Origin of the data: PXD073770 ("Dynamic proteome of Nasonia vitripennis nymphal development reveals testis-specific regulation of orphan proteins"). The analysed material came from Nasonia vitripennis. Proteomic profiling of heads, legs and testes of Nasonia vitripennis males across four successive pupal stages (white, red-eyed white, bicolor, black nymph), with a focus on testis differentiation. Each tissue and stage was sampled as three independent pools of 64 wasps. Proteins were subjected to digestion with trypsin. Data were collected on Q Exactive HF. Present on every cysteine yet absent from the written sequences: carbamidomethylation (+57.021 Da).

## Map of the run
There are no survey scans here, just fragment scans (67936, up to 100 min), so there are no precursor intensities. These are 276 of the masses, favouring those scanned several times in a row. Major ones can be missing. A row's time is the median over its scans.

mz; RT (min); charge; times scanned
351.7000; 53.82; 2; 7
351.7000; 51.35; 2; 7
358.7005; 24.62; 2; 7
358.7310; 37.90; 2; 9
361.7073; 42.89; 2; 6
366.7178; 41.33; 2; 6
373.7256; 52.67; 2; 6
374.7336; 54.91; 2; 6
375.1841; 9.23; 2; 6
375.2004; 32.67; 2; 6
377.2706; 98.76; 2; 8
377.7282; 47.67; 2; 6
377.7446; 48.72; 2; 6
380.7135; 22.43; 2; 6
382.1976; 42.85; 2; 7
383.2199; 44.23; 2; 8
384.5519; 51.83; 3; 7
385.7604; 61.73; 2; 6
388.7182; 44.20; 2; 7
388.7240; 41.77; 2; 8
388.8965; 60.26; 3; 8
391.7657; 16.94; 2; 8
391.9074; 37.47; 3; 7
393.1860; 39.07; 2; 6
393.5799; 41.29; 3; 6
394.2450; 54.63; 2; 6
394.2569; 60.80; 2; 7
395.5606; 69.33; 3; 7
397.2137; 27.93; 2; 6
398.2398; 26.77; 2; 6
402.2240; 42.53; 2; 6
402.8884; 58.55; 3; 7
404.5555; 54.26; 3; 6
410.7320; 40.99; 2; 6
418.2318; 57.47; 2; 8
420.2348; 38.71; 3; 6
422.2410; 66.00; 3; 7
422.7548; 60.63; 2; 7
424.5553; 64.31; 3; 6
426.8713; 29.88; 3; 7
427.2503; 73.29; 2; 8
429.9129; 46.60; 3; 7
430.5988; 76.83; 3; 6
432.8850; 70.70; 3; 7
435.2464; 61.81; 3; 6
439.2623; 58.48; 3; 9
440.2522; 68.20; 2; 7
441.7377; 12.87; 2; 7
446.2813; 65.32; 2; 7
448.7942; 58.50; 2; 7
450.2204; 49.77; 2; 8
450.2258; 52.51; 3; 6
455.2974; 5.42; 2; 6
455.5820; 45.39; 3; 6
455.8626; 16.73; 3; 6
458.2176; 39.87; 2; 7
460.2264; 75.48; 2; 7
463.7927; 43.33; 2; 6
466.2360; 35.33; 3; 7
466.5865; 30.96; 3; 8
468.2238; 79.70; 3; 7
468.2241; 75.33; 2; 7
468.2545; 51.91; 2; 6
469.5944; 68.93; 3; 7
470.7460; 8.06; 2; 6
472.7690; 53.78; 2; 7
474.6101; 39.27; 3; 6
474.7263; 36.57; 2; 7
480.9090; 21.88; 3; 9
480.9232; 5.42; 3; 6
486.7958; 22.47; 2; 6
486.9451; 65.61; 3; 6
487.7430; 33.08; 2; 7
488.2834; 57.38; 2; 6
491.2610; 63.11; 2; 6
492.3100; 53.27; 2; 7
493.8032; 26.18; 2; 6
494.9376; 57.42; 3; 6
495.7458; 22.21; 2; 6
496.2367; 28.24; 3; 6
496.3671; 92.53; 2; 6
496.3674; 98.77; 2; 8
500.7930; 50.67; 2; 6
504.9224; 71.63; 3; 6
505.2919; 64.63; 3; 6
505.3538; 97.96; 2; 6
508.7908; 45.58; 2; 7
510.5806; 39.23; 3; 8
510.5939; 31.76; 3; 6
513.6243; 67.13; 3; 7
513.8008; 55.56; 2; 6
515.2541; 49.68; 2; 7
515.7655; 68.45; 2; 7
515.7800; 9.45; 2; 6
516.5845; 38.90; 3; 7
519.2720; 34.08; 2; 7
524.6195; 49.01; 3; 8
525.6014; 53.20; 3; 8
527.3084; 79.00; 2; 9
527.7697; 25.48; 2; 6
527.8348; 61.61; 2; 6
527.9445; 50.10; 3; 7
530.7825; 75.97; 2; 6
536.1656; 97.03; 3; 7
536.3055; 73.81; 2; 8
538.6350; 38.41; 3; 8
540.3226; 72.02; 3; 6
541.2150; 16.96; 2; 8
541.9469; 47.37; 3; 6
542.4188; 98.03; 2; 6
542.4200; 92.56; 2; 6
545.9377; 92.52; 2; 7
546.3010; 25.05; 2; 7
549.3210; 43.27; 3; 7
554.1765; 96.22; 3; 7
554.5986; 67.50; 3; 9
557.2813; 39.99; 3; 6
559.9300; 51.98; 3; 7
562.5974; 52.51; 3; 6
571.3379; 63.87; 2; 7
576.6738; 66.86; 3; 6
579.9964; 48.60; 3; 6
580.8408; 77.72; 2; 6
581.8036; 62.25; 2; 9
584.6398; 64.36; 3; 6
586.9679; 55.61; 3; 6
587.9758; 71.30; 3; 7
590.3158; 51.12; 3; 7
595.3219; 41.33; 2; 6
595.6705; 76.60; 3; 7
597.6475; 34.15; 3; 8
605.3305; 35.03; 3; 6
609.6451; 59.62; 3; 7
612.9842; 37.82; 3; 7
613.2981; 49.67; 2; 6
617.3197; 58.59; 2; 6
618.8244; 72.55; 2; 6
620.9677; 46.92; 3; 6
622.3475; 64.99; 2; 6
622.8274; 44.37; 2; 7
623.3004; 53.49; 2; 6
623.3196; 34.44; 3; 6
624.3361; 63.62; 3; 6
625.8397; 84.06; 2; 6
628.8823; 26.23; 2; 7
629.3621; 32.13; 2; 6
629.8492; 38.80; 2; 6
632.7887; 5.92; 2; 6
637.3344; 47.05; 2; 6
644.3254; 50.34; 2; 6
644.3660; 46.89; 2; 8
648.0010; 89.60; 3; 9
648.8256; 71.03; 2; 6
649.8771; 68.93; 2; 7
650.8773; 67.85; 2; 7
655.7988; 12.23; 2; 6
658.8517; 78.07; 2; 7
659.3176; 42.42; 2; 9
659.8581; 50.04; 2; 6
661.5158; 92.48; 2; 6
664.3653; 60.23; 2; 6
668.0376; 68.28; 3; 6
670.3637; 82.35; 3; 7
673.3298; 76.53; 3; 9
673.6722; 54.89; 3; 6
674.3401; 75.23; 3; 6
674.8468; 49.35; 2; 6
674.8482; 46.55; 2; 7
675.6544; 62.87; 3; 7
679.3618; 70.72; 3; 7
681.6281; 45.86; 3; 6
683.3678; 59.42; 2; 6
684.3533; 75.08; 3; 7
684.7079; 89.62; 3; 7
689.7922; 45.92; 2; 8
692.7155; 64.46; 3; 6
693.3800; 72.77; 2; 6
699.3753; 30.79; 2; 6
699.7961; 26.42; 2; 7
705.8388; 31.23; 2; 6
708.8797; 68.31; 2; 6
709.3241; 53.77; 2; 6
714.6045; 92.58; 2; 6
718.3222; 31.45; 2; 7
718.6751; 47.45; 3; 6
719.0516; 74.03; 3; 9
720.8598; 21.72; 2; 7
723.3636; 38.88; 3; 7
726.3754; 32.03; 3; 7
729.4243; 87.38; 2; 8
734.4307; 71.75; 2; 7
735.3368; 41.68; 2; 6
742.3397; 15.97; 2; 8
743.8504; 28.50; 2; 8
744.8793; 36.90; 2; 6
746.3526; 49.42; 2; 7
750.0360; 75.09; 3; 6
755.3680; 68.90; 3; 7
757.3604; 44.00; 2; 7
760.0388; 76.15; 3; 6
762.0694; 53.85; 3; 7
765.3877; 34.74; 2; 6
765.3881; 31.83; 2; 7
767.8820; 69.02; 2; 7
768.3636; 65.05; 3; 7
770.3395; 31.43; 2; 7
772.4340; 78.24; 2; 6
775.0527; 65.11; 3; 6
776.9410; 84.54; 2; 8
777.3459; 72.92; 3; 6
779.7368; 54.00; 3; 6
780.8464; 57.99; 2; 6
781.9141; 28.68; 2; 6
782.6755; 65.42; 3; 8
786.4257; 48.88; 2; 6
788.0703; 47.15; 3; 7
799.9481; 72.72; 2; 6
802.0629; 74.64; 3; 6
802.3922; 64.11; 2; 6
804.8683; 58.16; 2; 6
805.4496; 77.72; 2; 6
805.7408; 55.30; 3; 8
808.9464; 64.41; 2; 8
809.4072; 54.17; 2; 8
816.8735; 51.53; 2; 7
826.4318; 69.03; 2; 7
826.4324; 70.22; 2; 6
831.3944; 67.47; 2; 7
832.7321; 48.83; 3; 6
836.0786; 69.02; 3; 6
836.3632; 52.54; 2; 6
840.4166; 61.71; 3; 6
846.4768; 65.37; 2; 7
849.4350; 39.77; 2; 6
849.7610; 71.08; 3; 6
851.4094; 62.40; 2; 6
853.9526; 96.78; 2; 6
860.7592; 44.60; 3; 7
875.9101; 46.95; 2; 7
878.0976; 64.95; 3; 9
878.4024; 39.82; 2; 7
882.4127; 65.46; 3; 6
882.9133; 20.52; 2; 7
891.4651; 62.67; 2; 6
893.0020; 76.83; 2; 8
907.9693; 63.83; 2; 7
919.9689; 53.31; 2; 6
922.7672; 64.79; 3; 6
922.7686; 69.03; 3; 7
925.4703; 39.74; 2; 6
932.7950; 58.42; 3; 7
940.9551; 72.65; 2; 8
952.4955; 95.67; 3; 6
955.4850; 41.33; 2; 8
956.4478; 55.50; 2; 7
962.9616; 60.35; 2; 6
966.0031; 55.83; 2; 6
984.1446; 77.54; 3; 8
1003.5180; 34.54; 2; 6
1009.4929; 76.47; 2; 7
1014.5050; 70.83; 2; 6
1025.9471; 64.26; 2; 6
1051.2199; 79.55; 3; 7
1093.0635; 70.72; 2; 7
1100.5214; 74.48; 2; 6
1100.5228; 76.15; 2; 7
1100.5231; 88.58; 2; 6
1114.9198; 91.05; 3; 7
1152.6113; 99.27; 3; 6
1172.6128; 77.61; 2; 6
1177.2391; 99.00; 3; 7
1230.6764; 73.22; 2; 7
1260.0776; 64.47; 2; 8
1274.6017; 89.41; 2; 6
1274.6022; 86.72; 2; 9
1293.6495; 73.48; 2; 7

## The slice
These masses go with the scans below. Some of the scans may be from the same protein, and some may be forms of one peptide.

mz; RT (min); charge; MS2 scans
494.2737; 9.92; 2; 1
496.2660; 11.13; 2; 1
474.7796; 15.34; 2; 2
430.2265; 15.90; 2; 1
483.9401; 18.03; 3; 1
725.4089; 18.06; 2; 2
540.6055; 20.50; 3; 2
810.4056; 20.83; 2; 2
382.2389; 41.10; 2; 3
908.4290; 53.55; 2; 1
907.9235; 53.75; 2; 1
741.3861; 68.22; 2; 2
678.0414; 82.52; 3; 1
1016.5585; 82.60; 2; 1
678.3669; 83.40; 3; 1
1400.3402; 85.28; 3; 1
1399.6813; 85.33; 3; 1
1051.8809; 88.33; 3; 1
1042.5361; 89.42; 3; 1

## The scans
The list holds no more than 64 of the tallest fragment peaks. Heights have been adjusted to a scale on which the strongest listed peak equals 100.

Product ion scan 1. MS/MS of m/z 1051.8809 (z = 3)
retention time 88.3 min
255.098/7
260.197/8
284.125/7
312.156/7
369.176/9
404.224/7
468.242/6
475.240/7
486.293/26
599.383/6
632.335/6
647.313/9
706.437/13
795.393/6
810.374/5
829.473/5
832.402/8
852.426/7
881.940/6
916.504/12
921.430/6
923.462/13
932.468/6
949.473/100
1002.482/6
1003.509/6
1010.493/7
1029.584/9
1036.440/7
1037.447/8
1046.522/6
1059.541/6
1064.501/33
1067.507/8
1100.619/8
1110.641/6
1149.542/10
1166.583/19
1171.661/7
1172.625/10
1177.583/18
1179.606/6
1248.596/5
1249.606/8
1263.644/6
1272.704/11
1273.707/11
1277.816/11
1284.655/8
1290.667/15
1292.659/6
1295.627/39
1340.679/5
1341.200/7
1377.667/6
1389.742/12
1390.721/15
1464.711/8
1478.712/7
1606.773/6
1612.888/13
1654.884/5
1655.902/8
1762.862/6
ID: RDFIDYLSGVEPVDGVVLLDPGYIDTQR at M+2
Confidence: confident, 99%
Competing matches: none found
From: Arrestin C-terminal-like domain-containing protein (A0A7M7QWR0)
Marked peaks:
ion	m/z
int PVD	312.16
int PVDG	369.18
y3	404.22
int PVDGV	468.24
y8(2+)	475.24
y5	632.34
b5	647.31
y6	795.39
b6	810.37
b15(2+)	832.40
y7	852.43
b16(2+)	881.94
b7	923.46
y8	949.47
b8	1010.49
y9	1064.50
b9	1067.51
b10	1166.58
y10	1177.58
y11	1290.67
b11	1295.63
y12	1389.74
b14	1606.77
b16	1762.86

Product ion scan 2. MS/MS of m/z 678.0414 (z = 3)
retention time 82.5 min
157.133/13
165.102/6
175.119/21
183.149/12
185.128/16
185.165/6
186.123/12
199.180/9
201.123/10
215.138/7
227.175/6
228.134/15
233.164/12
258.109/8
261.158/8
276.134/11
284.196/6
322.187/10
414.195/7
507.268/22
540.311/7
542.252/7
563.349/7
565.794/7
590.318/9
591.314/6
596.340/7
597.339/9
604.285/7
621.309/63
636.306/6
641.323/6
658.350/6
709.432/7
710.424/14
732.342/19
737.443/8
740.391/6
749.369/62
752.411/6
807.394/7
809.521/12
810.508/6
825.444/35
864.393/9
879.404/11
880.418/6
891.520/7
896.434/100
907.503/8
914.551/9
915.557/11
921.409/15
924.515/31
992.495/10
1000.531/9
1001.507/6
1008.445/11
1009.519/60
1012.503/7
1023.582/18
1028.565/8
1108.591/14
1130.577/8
ID: ALVQQGIDVVIFQNGQFR
Confidence: fairly confident, 90%
Competing matches: none found
From: Arrestin C-terminal-like domain-containing protein (A0A7M7QWR0)
Marked peaks:
ion	m/z
a2	157.13
y1	175.12
b2	185.13
int VQ	228.13
int IF-CO	233.16
int IF	261.16
int FQ	276.13
b3	284.20
y2	322.19
int QGID	414.20
y4	507.27
b5	540.31
b6	597.34
y5-NH3	604.29
y5	621.31
b7	710.42
y6-NH3	732.34
y6	749.37
b8	825.44
y7-NH3	879.40
y7	896.43
b9	924.52
y8-NH3	992.50
y8	1009.52
b10	1023.58
y9	1108.59

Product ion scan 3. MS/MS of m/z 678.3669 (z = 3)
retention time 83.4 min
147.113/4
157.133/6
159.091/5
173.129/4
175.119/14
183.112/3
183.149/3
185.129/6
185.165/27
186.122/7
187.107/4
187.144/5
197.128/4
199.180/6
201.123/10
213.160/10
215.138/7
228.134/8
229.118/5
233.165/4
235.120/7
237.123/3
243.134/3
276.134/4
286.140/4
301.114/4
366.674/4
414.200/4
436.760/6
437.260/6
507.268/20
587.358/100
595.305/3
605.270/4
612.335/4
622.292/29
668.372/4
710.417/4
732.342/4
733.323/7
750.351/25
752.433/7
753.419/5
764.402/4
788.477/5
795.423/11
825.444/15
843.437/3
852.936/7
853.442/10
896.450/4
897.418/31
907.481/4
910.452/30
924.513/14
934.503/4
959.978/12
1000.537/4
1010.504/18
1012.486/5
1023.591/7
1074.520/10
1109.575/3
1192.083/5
Against scan 2, this peptide measures about 0.98 Da heavier. Recurring here: that scan's b2, b7, b8, b9, b10, y1 and y4. Moved by the same mass: scan 2's y5 to 622.29, y6 to 750.35, y7 to 897.42, y8 to 1010.50, y9 to 1109.58.
ID: ALVQQGIDVVIFQN(deam)GQFR
Confidence: confident, 99%
Competing matches: none found
From: Arrestin C-terminal-like domain-containing protein (A0A7M7QWR0)
Marked peaks:
ion	m/z
a2	157.13
y1	175.12
b2	185.13
int GID	286.14
int QN(deam)G	301.11
int QGID	414.20
y4	507.27
y5-NH3	605.27
y5	622.29
b7	710.42
y6-NH3	733.32
y6	750.35
b8	825.44
y7	897.42
b9-NH3	907.48
b9	924.51
y8	1010.50
b10	1023.59
y9	1109.58

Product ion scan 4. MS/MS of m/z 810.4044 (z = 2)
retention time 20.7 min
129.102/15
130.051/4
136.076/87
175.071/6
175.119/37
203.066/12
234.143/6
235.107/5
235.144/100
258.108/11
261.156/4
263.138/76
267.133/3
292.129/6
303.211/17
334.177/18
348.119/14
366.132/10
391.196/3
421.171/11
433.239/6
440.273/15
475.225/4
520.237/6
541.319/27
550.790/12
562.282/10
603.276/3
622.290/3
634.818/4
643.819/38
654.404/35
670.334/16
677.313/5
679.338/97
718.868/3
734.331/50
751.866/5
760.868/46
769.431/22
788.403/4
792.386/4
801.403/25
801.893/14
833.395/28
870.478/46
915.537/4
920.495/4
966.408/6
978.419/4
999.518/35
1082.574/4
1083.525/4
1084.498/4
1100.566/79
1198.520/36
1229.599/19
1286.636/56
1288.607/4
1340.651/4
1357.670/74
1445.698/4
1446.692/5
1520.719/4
ID: VYAGETETDITHKR
Confidence: confident, 99%
Competing matches: none found
From: Arrestin C-terminal-like domain-containing protein (A0A7M7QWR0)
Marked peaks:
ion	m/z
immonium Y	136.08
y1	175.12
int YA	235.11
a2	235.14
int AGE	258.11
b2	263.14
int YAG	292.13
y2	303.21
b3	334.18
b4	391.20
int YAGE	421.17
y3	440.27
b5	520.24
y4	541.32
y9(2+)	550.79
b6-H2O	603.28
y11-H2O(2+)	634.82
y11(2+)	643.82
y5	654.40
y12-H2O(2+)	670.33
y12(2+)	679.34
y13-H2O(2+)	751.87
y13(2+)	760.87
y6	769.43
precursor-H2O(2+)	801.40
precursor-NH3(2+)	801.89
y7	870.48
b9	966.41
y8	999.52
y9	1100.57
y10	1229.60
y11	1286.64
y12-NH3	1340.65
y12	1357.67
b13	1445.70
b13 M+1	1446.69
y13	1520.72

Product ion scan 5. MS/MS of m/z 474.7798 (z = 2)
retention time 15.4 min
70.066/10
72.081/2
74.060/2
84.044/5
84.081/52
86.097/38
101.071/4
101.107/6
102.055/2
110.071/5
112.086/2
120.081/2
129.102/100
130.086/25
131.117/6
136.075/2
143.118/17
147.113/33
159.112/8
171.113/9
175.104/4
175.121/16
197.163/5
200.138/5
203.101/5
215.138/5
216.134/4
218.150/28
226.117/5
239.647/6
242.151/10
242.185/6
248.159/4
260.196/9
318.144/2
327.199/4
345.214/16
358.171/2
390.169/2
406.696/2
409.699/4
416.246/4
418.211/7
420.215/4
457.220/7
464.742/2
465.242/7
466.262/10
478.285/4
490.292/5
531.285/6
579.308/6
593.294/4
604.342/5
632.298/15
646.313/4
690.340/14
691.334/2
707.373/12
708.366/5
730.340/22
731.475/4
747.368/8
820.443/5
ID: KIQYAPTK
Confidence: confident, 99%
Competing matches: none found
From: Arrestin C-terminal-like domain-containing protein (A0A7M7QWR0)
Marked peaks:
ion	m/z
immonium P	70.07
immonium T	74.06
immonium Q-NH3	84.04
immonium K-NH3	84.08
immonium L/I	86.10
immonium Q	101.07
a1	101.11
y1-H2O	129.10
y1-NH3	130.09
immonium Y	136.08
y1	147.11
b2	242.19
y2	248.16
y3-H2O	327.20
y3	345.21
y4	416.25
precursor-NH3(2+)	466.26
y5	579.31
b5	604.34
y6-NH3	690.34
y6	707.37
y7	820.44

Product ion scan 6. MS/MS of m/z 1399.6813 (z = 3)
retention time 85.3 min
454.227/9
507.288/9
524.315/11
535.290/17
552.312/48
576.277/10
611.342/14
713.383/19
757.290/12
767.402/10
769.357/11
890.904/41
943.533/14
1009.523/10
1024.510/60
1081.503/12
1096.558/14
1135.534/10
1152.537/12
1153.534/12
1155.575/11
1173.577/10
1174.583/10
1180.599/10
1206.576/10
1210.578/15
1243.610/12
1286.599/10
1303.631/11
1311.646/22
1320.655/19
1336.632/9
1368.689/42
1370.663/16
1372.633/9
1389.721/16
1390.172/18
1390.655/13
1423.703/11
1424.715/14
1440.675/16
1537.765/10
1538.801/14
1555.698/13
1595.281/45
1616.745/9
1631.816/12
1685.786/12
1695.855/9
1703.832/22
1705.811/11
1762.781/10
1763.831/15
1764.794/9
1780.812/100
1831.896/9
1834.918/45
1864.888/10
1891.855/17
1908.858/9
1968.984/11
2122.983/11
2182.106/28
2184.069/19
ID: LGPNAVPFTFEFPQSAPSSVTLQPGADETGEPCGVTYTVK at M+1
Confidence: fairly confident, 90%
Competing matches: none found
From: Arrestin C-terminal-like domain-containing protein (A0A7M7QWR0)
Marked peaks:
ion	m/z
a6	524.32
b6-NH3	535.29
b6	552.31
y5	611.34
y14-H2O(2+)	769.36
y17(2+)	890.90
y9	1024.51
y10-H2O	1135.53
y10	1153.53
b11-H2O	1155.58
b11	1173.58
b11 M+1	1174.58
y11	1210.58
b12-NH3	1303.63
y12	1311.65
b12	1320.66
y27(2+)	1390.17
y13	1440.68
y14	1555.70
b16	1703.83
y17-H2O	1762.78
y17	1780.81
y18-NH3	1891.86
y18	1908.86
y20	2122.98

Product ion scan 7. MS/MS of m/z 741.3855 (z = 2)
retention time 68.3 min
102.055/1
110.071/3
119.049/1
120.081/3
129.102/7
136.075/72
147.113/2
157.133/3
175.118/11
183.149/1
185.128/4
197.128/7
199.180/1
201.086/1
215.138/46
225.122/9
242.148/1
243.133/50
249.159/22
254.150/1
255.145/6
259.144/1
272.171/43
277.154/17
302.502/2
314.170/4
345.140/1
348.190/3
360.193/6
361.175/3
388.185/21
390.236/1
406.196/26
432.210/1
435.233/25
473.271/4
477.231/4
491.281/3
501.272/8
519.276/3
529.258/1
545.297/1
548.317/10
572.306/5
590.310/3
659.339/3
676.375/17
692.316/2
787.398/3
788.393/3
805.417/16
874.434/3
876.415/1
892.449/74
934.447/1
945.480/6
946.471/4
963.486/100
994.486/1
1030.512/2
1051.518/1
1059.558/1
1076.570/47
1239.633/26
ID: ELYLASEQLYPR
Confidence: confident, 99%
Competing matches: none found
From: Arrestin C-terminal-like domain-containing protein (A0A7M7QWR0)
Marked peaks:
ion	m/z
a1	102.06
immonium Y	136.08
int LA-CO	157.13
y1	175.12
int LA	185.13
a2	215.14
b2-H2O	225.12
int QL	242.15
b2	243.13
int LY-CO	249.16
y2-NH3	255.15
y2	272.17
int LY	277.15
int SEQ	345.14
int YLA	348.19
b3-H2O	388.19
int LYL	390.24
b3	406.20
y3	435.23
a4	491.28
b4-H2O	501.27
b4	519.28
y4	548.32
b5-H2O	572.31
b6-H2O	659.34
y5	676.38
y6	805.42
y7-H2O	874.43
y7	892.45
b8	934.45
y8-H2O	945.48
y8	963.49
b9-NH3	1030.51
y9	1076.57
y10	1239.63

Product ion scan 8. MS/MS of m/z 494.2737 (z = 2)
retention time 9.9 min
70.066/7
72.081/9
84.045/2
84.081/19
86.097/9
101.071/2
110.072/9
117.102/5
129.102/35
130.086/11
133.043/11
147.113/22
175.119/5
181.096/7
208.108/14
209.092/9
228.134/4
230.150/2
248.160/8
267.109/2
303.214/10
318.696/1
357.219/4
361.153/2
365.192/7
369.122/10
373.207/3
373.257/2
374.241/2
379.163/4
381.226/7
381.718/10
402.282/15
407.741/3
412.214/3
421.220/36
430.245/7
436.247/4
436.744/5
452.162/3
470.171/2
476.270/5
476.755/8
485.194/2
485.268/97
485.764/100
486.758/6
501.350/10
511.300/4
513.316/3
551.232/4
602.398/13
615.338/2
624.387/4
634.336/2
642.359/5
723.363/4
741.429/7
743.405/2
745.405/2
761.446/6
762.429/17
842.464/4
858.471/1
ID: QPCTVVRK
Confidence: confident, 99%
Competing matches: none found
From: Arrestin C-terminal-like domain-containing protein (A0A7M7QWR0)
Marked peaks:
ion	m/z
immonium P	70.07
immonium V	72.08
immonium Q-NH3	84.05
immonium K-NH3	84.08
a1	101.07
y1-H2O	129.10
y1-NH3	130.09
immonium C(cam)	133.04
y1	147.11
b2-H2O	208.11
b2-NH3	209.09
y2	303.21
int CTV	361.15
b3-NH3	369.12
y6-NH3(2+)	373.21
y6(2+)	381.72
y3	402.28
b7-H2O(2+)	412.21
b7(2+)	421.22
y7(2+)	430.25
b4-NH3	470.17
precursor-H2O(2+)	485.27
precursor-NH3(2+)	485.76
y4	501.35
y5	602.40
y6-NH3	745.41
y6	762.43

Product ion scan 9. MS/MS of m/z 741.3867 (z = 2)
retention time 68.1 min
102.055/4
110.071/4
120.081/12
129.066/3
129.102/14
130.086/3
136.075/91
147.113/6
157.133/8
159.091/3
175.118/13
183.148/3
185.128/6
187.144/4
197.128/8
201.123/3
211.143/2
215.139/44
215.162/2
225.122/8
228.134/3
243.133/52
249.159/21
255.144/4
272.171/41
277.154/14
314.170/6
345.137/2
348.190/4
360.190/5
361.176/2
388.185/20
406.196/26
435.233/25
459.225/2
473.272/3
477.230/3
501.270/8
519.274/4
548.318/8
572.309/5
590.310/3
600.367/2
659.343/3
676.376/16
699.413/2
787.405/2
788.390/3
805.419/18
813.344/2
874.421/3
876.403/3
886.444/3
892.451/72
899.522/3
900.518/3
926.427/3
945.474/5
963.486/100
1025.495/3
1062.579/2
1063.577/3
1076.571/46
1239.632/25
The same precursor as scan 7 and at about the same time. The peaks in common include scan 7's y3, y4, y5, y6, y7, y8, y9 and y10.
ID: ELYLASEQLYPR
Confidence: confident, 99%
Competing matches: none found
From: Arrestin C-terminal-like domain-containing protein (A0A7M7QWR0)
Marked peaks:
ion	m/z
a1	102.06
immonium Y	136.08
int LA-CO	157.13
y1	175.12
int LA	185.13
a2	215.14
b2-H2O	225.12
b2	243.13
int LY-CO	249.16
y2-NH3	255.14
y2	272.17
int LY	277.15
int SEQ	345.14
int YLA	348.19
b3-H2O	388.19
b3	406.20
y3	435.23
b4-H2O	501.27
b4	519.27
y4	548.32
b5-H2O	572.31
b6-H2O	659.34
y5	676.38
y6-H2O	787.41
y6	805.42
y7	892.45
y8-H2O	945.47
y8	963.49
y9	1076.57
y10	1239.63
Another precursor seems to contribute: VMEVVIMYDQEK [z=2] - y1 147.11, b4 459.23, y6 813.34, y7 926.43, y8 1025.50

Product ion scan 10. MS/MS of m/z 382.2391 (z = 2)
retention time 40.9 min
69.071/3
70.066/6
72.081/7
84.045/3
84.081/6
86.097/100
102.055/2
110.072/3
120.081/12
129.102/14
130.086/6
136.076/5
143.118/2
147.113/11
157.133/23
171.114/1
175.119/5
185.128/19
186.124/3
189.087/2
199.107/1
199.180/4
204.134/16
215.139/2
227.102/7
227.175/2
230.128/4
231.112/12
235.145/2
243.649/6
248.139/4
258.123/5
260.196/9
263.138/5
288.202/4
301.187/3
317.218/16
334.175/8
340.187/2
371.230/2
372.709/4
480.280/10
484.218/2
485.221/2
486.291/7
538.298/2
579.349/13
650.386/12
ID: IAVYLGK
Confidence: confident, 99%
Competing matches: none found
From: Arrestin C-terminal-like domain-containing protein (A0A7M7QWR0)
Marked peaks:
ion	m/z
immonium V	72.08
immonium K-NH3	84.08
immonium L/I	86.10
y1-H2O	129.10
y1-NH3	130.09
immonium Y	136.08
int AV-CO	143.12
y1	147.11
a2	157.13
int AV	171.11
b2	185.13
y2-H2O	186.12
y2	204.13
int VY-CO	235.15
int VY	263.14
y3	317.22
int AVY	334.18
y4	480.28
y5	579.35
y6	650.39

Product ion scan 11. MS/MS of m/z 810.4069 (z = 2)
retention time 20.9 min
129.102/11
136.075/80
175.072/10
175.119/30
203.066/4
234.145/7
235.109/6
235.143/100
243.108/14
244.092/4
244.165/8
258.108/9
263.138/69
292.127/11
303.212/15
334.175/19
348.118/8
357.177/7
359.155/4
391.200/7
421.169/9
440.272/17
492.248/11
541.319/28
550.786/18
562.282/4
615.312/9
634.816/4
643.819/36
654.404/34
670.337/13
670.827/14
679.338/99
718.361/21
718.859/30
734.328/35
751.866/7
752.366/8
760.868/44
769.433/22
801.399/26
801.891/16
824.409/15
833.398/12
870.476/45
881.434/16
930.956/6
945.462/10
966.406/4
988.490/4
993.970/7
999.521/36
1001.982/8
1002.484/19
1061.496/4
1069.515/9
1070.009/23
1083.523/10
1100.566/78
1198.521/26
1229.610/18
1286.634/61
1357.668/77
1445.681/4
Same precursor as scan 4 and at about the same time. Recurring here: scan 4's y9, y9(2+), y10, y11, y11(2+), y12, y12(2+) and y13(2+).
ID: VYAGETETDITHKR
Confidence: confident, 99%
Competing matches: none found
From: Arrestin C-terminal-like domain-containing protein (A0A7M7QWR0)
Marked peaks:
ion	m/z
immonium Y	136.08
y1	175.12
int YA	235.11
a2	235.14
int AGE	258.11
b2	263.14
int YAG	292.13
y2	303.21
b3	334.18
int AGET	359.16
b4	391.20
int YAGE	421.17
y3	440.27
y4	541.32
y9(2+)	550.79
y10(2+)	615.31
y11-H2O(2+)	634.82
y11(2+)	643.82
y5	654.40
y12-H2O(2+)	670.34
y12-NH3(2+)	670.83
y12(2+)	679.34
y13-H2O(2+)	751.87
y13-H2O(2+) M+1	752.37
y13(2+)	760.87
y6	769.43
precursor-H2O(2+)	801.40
precursor-NH3(2+)	801.89
y7	870.48
b9	966.41
y8	999.52
y9	1100.57
y10	1229.61
y11	1286.63
y12	1357.67
b13	1445.68

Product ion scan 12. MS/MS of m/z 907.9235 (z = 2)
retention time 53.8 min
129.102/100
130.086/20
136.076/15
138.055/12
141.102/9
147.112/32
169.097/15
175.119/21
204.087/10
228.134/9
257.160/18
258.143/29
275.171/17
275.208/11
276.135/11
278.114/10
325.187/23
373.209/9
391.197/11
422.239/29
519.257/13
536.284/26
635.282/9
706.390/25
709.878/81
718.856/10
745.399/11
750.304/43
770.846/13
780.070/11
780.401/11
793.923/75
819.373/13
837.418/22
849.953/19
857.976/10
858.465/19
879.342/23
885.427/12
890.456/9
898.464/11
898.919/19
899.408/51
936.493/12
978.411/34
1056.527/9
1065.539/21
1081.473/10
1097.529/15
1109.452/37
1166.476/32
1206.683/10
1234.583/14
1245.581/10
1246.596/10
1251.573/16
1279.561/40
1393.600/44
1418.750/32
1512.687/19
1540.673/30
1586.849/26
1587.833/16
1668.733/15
ID: YGREEDEVMGLNFQK
Confidence: confident, 99%
Competing matches: none found
From: Arrestin C-terminal-like domain-containing protein (A0A7M7QWR0)
Marked peaks:
ion	m/z
y1-H2O	129.10
y1-NH3	130.09
immonium Y	136.08
y1	147.11
int LN	228.13
y2-H2O	257.16
y2-NH3	258.14
y2	275.17
int FQ	276.14
y3	422.24
y4-NH3	519.26
y4	536.28
b5	635.28
y6	706.39
b6	750.30
b13(2+)	770.85
y7	837.42
b7	879.34
precursor-H2O(2+)	898.92
precursor-NH3(2+)	899.41
y8	936.49
b8	978.41
y9	1065.54
b9	1109.45
b10	1166.48
a11	1251.57
b11	1279.56
b12	1393.60
b13	1540.67
b14	1668.73

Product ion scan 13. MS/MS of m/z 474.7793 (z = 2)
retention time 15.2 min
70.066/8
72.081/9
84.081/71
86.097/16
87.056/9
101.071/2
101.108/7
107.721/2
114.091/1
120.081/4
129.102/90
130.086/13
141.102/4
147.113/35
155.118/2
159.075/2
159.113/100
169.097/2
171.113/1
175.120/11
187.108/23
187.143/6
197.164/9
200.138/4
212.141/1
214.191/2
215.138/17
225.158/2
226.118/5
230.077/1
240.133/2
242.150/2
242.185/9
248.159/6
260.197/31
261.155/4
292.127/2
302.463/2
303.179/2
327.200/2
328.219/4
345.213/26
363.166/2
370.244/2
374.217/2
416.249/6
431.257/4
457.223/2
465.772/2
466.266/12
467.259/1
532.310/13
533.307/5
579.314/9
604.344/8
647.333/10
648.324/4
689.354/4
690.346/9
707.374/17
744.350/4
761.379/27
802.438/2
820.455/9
Same precursor as scan 5 and at about the same time. Shared peaks include that scan's b5, y1, y2, y3, y4, y5, y6 and y7.
ID: KIQYAPTK
Confidence: confident, 99%
Competing matches: none found
From: Arrestin C-terminal-like domain-containing protein (A0A7M7QWR0)
Marked peaks:
ion	m/z
immonium P	70.07
immonium K-NH3	84.08
immonium L/I	86.10
immonium Q	101.07
a1	101.11
y1-H2O	129.10
y1-NH3	130.09
y1	147.11
a2	214.19
b2-NH3	225.16
b2	242.19
y2	248.16
y3-H2O	327.20
y3	345.21
int QYA	363.17
b3	370.24
y4	416.25
precursor-H2O(2+)	465.77
precursor-NH3(2+)	466.27
b4	533.31
y5	579.31
b5	604.34
y6-H2O	689.35
y6-NH3	690.35
y6	707.37
b7	802.44
y7	820.46
Another precursor seems to contribute: SVNDTGNLK [z=2] - b2 187.11, y2 260.20, y4 431.26, y5 532.31, y6 647.33, y7 761.38

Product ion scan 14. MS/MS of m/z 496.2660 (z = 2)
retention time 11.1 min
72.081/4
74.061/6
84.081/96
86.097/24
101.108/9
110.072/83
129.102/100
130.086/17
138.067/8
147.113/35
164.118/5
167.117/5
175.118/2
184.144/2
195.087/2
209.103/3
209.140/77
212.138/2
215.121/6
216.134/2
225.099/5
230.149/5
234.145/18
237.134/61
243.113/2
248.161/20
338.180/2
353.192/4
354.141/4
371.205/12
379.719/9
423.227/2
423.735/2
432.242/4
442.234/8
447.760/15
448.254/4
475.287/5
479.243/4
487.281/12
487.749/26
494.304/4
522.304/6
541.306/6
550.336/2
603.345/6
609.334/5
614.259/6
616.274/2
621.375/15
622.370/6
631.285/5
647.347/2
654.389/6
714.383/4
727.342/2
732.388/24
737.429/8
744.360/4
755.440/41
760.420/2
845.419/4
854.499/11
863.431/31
ID: KMEQNLTK
Confidence: confident, 99%
Competing matches: none found
From: Arrestin C-terminal-like domain-containing protein (A0A7M7QWR0)
Marked peaks:
ion	m/z
immonium T	74.06
immonium K-NH3	84.08
immonium L/I	86.10
a1	101.11
y1-H2O	129.10
y1-NH3	130.09
y1	147.11
y2-H2O	230.15
b2-NH3	243.11
y2	248.16
y4	475.29
precursor-NH3(2+)	487.75
y5	603.35
b5-NH3	614.26
b5	631.29
y6-H2O	714.38
b6-NH3	727.34
y6	732.39
b7	845.42
y7	863.43
Another precursor seems to contribute: HVTLVAHSK [z=2] - y2 234.15, b2 237.13, b3 338.18, y3 371.21, y5 541.31, b5 550.34, b6 621.38, y6 654.39, y7 755.44

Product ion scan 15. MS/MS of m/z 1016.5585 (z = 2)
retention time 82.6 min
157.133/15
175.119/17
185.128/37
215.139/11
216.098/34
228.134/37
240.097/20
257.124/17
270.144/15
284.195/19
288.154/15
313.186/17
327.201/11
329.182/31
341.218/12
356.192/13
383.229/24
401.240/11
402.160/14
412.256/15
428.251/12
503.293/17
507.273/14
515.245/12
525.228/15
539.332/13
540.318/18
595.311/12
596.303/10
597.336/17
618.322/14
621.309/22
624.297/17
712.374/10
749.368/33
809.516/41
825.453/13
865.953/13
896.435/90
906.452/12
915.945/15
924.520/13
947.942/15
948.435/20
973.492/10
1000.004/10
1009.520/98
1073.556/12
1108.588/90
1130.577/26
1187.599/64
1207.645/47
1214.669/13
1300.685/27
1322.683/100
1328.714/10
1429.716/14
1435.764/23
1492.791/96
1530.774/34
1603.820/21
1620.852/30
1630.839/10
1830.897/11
Same neutral mass as scan 2, in a different charge state and at about the same time. The peaks in common include scan 2's b9, y1, y4, y5, y6, y7, y8 and y9.
ID: ALVQQGIDVVIFQNGQFR
Confidence: fairly confident, 90%
Competing matches: none found
From: Arrestin C-terminal-like domain-containing protein (A0A7M7QWR0)
Marked peaks:
ion	m/z
a2	157.13
y1	175.12
b2	185.13
int VQ	228.13
int QQ	257.12
b3	284.20
int LVQ	341.22
int VQQ	356.19
b4	412.26
y4	507.27
b5	540.32
b6	597.34
y5	621.31
y6	749.37
b8	825.45
y15-H2O(2+)	865.95
y7	896.44
b9	924.52
y8	1009.52
y9	1108.59
y10	1207.65
y11	1322.68
y12	1435.76
y13	1492.79
y14-NH3	1603.82
y14	1620.85

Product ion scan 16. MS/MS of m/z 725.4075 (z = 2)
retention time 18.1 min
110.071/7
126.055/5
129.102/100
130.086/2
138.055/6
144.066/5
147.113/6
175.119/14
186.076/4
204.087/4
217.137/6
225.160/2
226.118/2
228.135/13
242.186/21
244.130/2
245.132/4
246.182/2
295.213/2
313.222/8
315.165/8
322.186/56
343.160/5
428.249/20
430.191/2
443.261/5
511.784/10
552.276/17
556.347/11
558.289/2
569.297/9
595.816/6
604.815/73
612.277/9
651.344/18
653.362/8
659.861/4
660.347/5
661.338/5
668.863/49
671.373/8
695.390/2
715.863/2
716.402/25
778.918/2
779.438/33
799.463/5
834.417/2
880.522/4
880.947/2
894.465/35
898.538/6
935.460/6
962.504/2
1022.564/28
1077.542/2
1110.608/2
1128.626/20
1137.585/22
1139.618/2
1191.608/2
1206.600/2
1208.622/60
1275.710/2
ID: no reliable match

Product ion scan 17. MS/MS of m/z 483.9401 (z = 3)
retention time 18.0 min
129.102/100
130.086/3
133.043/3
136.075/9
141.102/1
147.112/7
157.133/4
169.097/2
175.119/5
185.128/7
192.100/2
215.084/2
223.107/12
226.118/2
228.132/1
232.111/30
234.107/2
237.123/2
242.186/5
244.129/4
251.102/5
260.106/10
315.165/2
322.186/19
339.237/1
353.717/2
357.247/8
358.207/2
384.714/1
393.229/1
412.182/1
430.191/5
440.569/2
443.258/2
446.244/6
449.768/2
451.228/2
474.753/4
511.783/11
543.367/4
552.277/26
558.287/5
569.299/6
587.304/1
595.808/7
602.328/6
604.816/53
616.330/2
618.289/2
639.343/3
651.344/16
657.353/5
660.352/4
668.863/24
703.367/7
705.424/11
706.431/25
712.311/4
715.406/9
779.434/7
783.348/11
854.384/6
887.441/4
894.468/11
ID: no peptide assigned

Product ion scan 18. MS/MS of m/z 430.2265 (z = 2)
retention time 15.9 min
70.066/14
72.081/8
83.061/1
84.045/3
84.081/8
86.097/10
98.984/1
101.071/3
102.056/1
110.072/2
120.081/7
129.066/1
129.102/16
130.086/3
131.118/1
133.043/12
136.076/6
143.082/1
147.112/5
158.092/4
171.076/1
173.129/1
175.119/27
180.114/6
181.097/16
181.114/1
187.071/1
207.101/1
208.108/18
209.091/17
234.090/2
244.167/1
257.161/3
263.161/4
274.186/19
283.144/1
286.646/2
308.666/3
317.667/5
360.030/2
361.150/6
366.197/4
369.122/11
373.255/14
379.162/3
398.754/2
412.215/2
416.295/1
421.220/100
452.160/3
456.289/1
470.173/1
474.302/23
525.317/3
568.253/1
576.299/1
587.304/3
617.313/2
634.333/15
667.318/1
Relative to scan 8, the neutral mass is about 128.09 Da lighter. Moved by the same mass: scan 8's y2 to 175.12 (y1 here), y3 to 274.19 (y2 here), y4 to 373.26 (y3 here), y5 to 474.30 (y4 here), y6 to 634.33 (y5 here).
ID: QPCTVVR
Confidence: confident, 99%
Competing matches: none found
From: Arrestin C-terminal-like domain-containing protein (A0A7M7QWR0)
Marked peaks:
ion	m/z
immonium P	70.07
immonium V	72.08
immonium Q-NH3	84.05
a1	101.07
immonium C(cam)	133.04
y1-NH3	158.09
y1	175.12
b2-H2O	208.11
b2-NH3	209.09
y2-NH3	257.16
y2	274.19
y5-H2O(2+)	308.67
y5(2+)	317.67
y6(2+)	366.20
b3-NH3	369.12
y3	373.26
precursor-H2O(2+)	421.22
y4-H2O	456.29
b4-NH3	470.17
y4	474.30
b5-H2O	568.25
y5-NH3	617.31
y5	634.33
b6-H2O	667.32

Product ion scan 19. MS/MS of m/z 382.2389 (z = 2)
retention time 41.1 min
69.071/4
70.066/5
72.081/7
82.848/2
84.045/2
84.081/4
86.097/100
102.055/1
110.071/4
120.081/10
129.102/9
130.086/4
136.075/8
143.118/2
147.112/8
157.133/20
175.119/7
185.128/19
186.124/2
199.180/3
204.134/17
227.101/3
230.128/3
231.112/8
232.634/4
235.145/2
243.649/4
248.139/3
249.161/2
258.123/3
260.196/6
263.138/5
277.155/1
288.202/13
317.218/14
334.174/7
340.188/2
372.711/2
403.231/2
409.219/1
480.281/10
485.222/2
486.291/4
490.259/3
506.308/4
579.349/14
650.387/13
The same precursor as scan 10 and at about the same time. Recurring here: that scan's b2, y1, y2, y3, y4, y5 and y6.
ID: IAVYLGK
Confidence: confident, 99%
Competing matches: none found
From: Arrestin C-terminal-like domain-containing protein (A0A7M7QWR0)
Marked peaks:
ion	m/z
immonium V	72.08
immonium K-NH3	84.08
immonium L/I	86.10
y1-H2O	129.10
y1-NH3	130.09
immonium Y	136.08
y1	147.11
a2	157.13
b2	185.13
y2-H2O	186.12
y2	204.13
int VY-CO	235.15
int YL-CO	249.16
int VY	263.14
int YL	277.16
y3	317.22
int AVY	334.17
y4	480.28
y5	579.35
y6	650.39

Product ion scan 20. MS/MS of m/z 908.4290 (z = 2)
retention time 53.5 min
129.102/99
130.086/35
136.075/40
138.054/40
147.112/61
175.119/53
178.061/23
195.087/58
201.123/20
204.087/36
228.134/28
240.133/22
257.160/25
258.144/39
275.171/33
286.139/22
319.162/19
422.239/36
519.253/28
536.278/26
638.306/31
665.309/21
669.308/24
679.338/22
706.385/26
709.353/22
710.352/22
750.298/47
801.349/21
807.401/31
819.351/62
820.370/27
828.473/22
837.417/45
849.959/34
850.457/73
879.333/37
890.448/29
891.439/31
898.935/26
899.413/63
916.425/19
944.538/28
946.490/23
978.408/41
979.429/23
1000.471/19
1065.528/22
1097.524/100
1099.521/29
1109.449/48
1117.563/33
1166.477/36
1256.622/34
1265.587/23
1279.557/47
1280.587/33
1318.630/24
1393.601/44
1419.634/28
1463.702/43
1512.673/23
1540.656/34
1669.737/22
ID: YGREEDEVMGLNFQK at M+1
Confidence: confident, 99%
Competing matches: none found
From: Arrestin C-terminal-like domain-containing protein (A0A7M7QWR0)
Marked peaks:
ion	m/z
y1-H2O	129.10
y1-NH3	130.09
immonium Y	136.08
y1	147.11
y2-H2O	257.16
y2-NH3	258.14
y2	275.17
y3	422.24
y4-NH3	519.25
y4	536.28
y6	706.39
b6	750.30
y7	837.42
b7	879.33
precursor-NH3(2+)	899.41
b8	978.41
y9	1065.53
b9	1109.45
b10	1166.48
b11	1279.56
b12	1393.60
a13	1512.67
b13	1540.66

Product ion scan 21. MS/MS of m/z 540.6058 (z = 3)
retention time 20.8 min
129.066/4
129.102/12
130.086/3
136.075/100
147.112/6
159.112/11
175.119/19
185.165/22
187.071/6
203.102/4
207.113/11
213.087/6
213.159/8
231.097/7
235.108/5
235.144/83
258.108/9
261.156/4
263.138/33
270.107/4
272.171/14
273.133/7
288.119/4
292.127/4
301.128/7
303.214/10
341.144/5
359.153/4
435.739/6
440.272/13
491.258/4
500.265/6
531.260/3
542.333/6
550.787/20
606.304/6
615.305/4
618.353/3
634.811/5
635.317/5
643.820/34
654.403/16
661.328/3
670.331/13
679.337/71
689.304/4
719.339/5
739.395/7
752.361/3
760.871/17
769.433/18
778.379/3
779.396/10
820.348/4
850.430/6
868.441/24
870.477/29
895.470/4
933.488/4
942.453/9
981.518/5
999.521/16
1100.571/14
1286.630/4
Same neutral mass as scan 4, at another charge and at about the same time. Shared peaks include scan 4's y7, y8, y9, y9(2+), y11, y11(2+), y12(2+) and y13(2+).
ID: VYAGETETDITHKR
Confidence: confident, 99%
Competing matches: none found
From: Arrestin C-terminal-like domain-containing protein (A0A7M7QWR0)
Marked peaks:
ion	m/z
int AG	129.07
immonium Y	136.08
y1	175.12
int GE	187.07
int ET-CO	203.10
int YA-CO	207.11
int ET-H2O	213.09
int ET	231.10
int YA	235.11
a2	235.14
int AGE	258.11
b2	263.14
int GET-H2O	270.11
int GET	288.12
int YAG	292.13
y2	303.21
int AGET	359.15
y7(2+)	435.74
y3	440.27
y8-H2O(2+)	491.26
y8(2+)	500.27
y9(2+)	550.79
y10-H2O(2+)	606.30
y10(2+)	615.31
y11-H2O(2+)	634.81
y11-H2O(2+) M+1	635.32
y11(2+)	643.82
y5	654.40
y12-H2O(2+)	670.33
y12(2+)	679.34
y13-NH3(2+)	752.36
y13(2+)	760.87
y6	769.43
y7	870.48
y8-H2O	981.52
y8	999.52
y9	1100.57
y11	1286.63

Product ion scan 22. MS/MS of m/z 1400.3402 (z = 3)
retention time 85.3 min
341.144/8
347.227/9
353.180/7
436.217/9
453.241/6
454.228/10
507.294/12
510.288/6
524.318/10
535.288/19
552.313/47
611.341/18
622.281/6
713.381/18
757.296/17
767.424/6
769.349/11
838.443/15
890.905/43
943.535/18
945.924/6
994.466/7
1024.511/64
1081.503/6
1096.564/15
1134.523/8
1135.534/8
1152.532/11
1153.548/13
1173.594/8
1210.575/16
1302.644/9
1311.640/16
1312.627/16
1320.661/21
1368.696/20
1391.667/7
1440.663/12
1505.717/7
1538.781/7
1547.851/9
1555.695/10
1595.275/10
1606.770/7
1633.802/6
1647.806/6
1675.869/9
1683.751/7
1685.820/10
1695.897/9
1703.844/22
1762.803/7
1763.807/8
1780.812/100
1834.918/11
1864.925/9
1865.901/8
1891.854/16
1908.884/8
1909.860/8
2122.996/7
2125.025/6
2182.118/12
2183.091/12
ID: LGPNAVPFTFEFPQSAPSSVTLQPGADETGEPCGVTYTVK at M+3
Confidence: leaning, 80%
Competing matches: LGPNAVPFTFEFPQSAPSSVTLQ(deam)PGADETGEPCGVTYTVK at M+2 [doubtful, 5%]
From: Arrestin C-terminal-like domain-containing protein (A0A7M7QWR0)
Marked peaks, assuming the first:
ion	m/z
int PGAD	341.14
y3	347.23
b5-NH3	436.22
b5	453.24
y4	510.29
a6	524.32
b6-NH3	535.29
b6	552.31
y5	611.34
y7	767.42
y14-H2O(2+)	769.35
y17(2+)	890.91
y18-H2O(2+)	945.92
y9	1024.51
y10-H2O	1135.53
y10	1153.55
b11	1173.59
y11	1210.58
b12-H2O	1302.64
y12	1311.64
b12	1320.66
y13	1440.66
y14	1555.70
y16	1683.75
b16-H2O	1685.82
b16	1703.84
y17-H2O	1762.80
y17-H2O M+1	1763.81
y17	1780.81
y18-NH3	1891.85
y18	1908.88
y20	2123.00

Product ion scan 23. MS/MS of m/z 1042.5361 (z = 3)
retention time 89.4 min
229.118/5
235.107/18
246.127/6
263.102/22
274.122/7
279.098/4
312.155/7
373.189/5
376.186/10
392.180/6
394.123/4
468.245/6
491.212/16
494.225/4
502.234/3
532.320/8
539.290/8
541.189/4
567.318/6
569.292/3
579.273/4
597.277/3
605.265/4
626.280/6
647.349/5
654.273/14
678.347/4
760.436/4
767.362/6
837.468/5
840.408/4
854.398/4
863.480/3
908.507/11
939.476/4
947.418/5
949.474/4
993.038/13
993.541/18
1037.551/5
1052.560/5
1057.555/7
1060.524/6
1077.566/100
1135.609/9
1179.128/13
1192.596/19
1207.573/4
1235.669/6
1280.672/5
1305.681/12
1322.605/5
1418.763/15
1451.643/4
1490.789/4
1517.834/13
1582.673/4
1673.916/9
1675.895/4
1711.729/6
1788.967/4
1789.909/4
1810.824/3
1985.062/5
ID: DFIDYLSGVEPVDGVVLLDPGYIDTQRK at M+2
Confidence: confident, 99%
Competing matches: none found
From: Arrestin C-terminal-like domain-containing protein (A0A7M7QWR0)
Marked peaks:
ion	m/z
int ID	229.12
a2	235.11
b2	263.10
int DY	279.10
int PVD	312.16
b3	376.19
int IDY	392.18
int PVDGV	468.25
b4	491.21
y4	532.32
y9(2+)	539.29
int PVDGVV	567.32
a5	626.28
y5	647.35
b5	654.27
y6	760.44
b6	767.36
y15(2+)	837.47
b7	854.40
y18(2+)	993.04
y18(2+) M+1	993.54
y19(2+)	1057.56
y9-NH3	1060.52
y9	1077.57
y21(2+)	1135.61
y22(2+)	1179.13
y10	1192.60
y23(2+)	1235.67
y11	1305.68
y12	1418.76
y13	1517.83
y15	1673.92
y16	1788.97
y18	1985.06

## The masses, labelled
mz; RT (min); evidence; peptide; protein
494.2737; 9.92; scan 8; QPCTVVRK; Arrestin C-terminal-like domain-containing protein (A0A7M7QWR0)
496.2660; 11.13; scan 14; KMEQNLTK; Arrestin C-terminal-like domain-containing protein (A0A7M7QWR0)
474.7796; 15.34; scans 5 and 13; KIQYAPTK; Arrestin C-terminal-like domain-containing protein (A0A7M7QWR0)
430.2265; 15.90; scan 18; QPCTVVR; Arrestin C-terminal-like domain-containing protein (A0A7M7QWR0)
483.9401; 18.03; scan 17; no label; -
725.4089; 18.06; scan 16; no label; -
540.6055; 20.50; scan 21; VYAGETETDITHKR; Arrestin C-terminal-like domain-containing protein (A0A7M7QWR0)
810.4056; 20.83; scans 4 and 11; VYAGETETDITHKR; Arrestin C-terminal-like domain-containing protein (A0A7M7QWR0)
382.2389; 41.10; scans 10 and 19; IAVYLGK; Arrestin C-terminal-like domain-containing protein (A0A7M7QWR0)
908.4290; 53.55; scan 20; YGREEDEVMGLNFQK at M+1; Arrestin C-terminal-like domain-containing protein (A0A7M7QWR0)
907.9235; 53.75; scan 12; YGREEDEVMGLNFQK; Arrestin C-terminal-like domain-containing protein (A0A7M7QWR0)
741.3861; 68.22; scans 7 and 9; ELYLASEQLYPR; Arrestin C-terminal-like domain-containing protein (A0A7M7QWR0)
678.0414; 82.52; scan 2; ALVQQGIDVVIFQNGQFR; Arrestin C-terminal-like domain-containing protein (A0A7M7QWR0)
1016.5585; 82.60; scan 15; ALVQQGIDVVIFQNGQFR; Arrestin C-terminal-like domain-containing protein (A0A7M7QWR0)
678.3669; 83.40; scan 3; ALVQQGIDVVIFQN(deam)GQFR; Arrestin C-terminal-like domain-containing protein (A0A7M7QWR0)
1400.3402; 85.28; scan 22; LGPNAVPFTFEFPQSAPSSVTLQPGADETGEPCGVTYTVK at M+3 (uncertain); Arrestin C-terminal-like domain-containing protein (A0A7M7QWR0)
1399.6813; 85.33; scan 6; LGPNAVPFTFEFPQSAPSSVTLQPGADETGEPCGVTYTVK at M+1; Arrestin C-terminal-like domain-containing protein (A0A7M7QWR0)
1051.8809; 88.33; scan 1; RDFIDYLSGVEPVDGVVLLDPGYIDTQR at M+2; Arrestin C-terminal-like domain-containing protein (A0A7M7QWR0)
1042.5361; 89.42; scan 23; DFIDYLSGVEPVDGVVLLDPGYIDTQRK at M+2; Arrestin C-terminal-like domain-containing protein (A0A7M7QWR0)

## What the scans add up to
- Scans 1, 2, 3, 4, 5, 6, 7, 8, 9, 10, 11, 12, 13, 14, 15, 18, 19, 20, 21, 22 and 23: 12 peptides of Arrestin C-terminal-like domain-containing protein (A0A7M7QWR0). These scans cover residues 17-52, 63-89, 92-99, 108-161, 170-177, 181-188 and 233-250 of its 381 residues.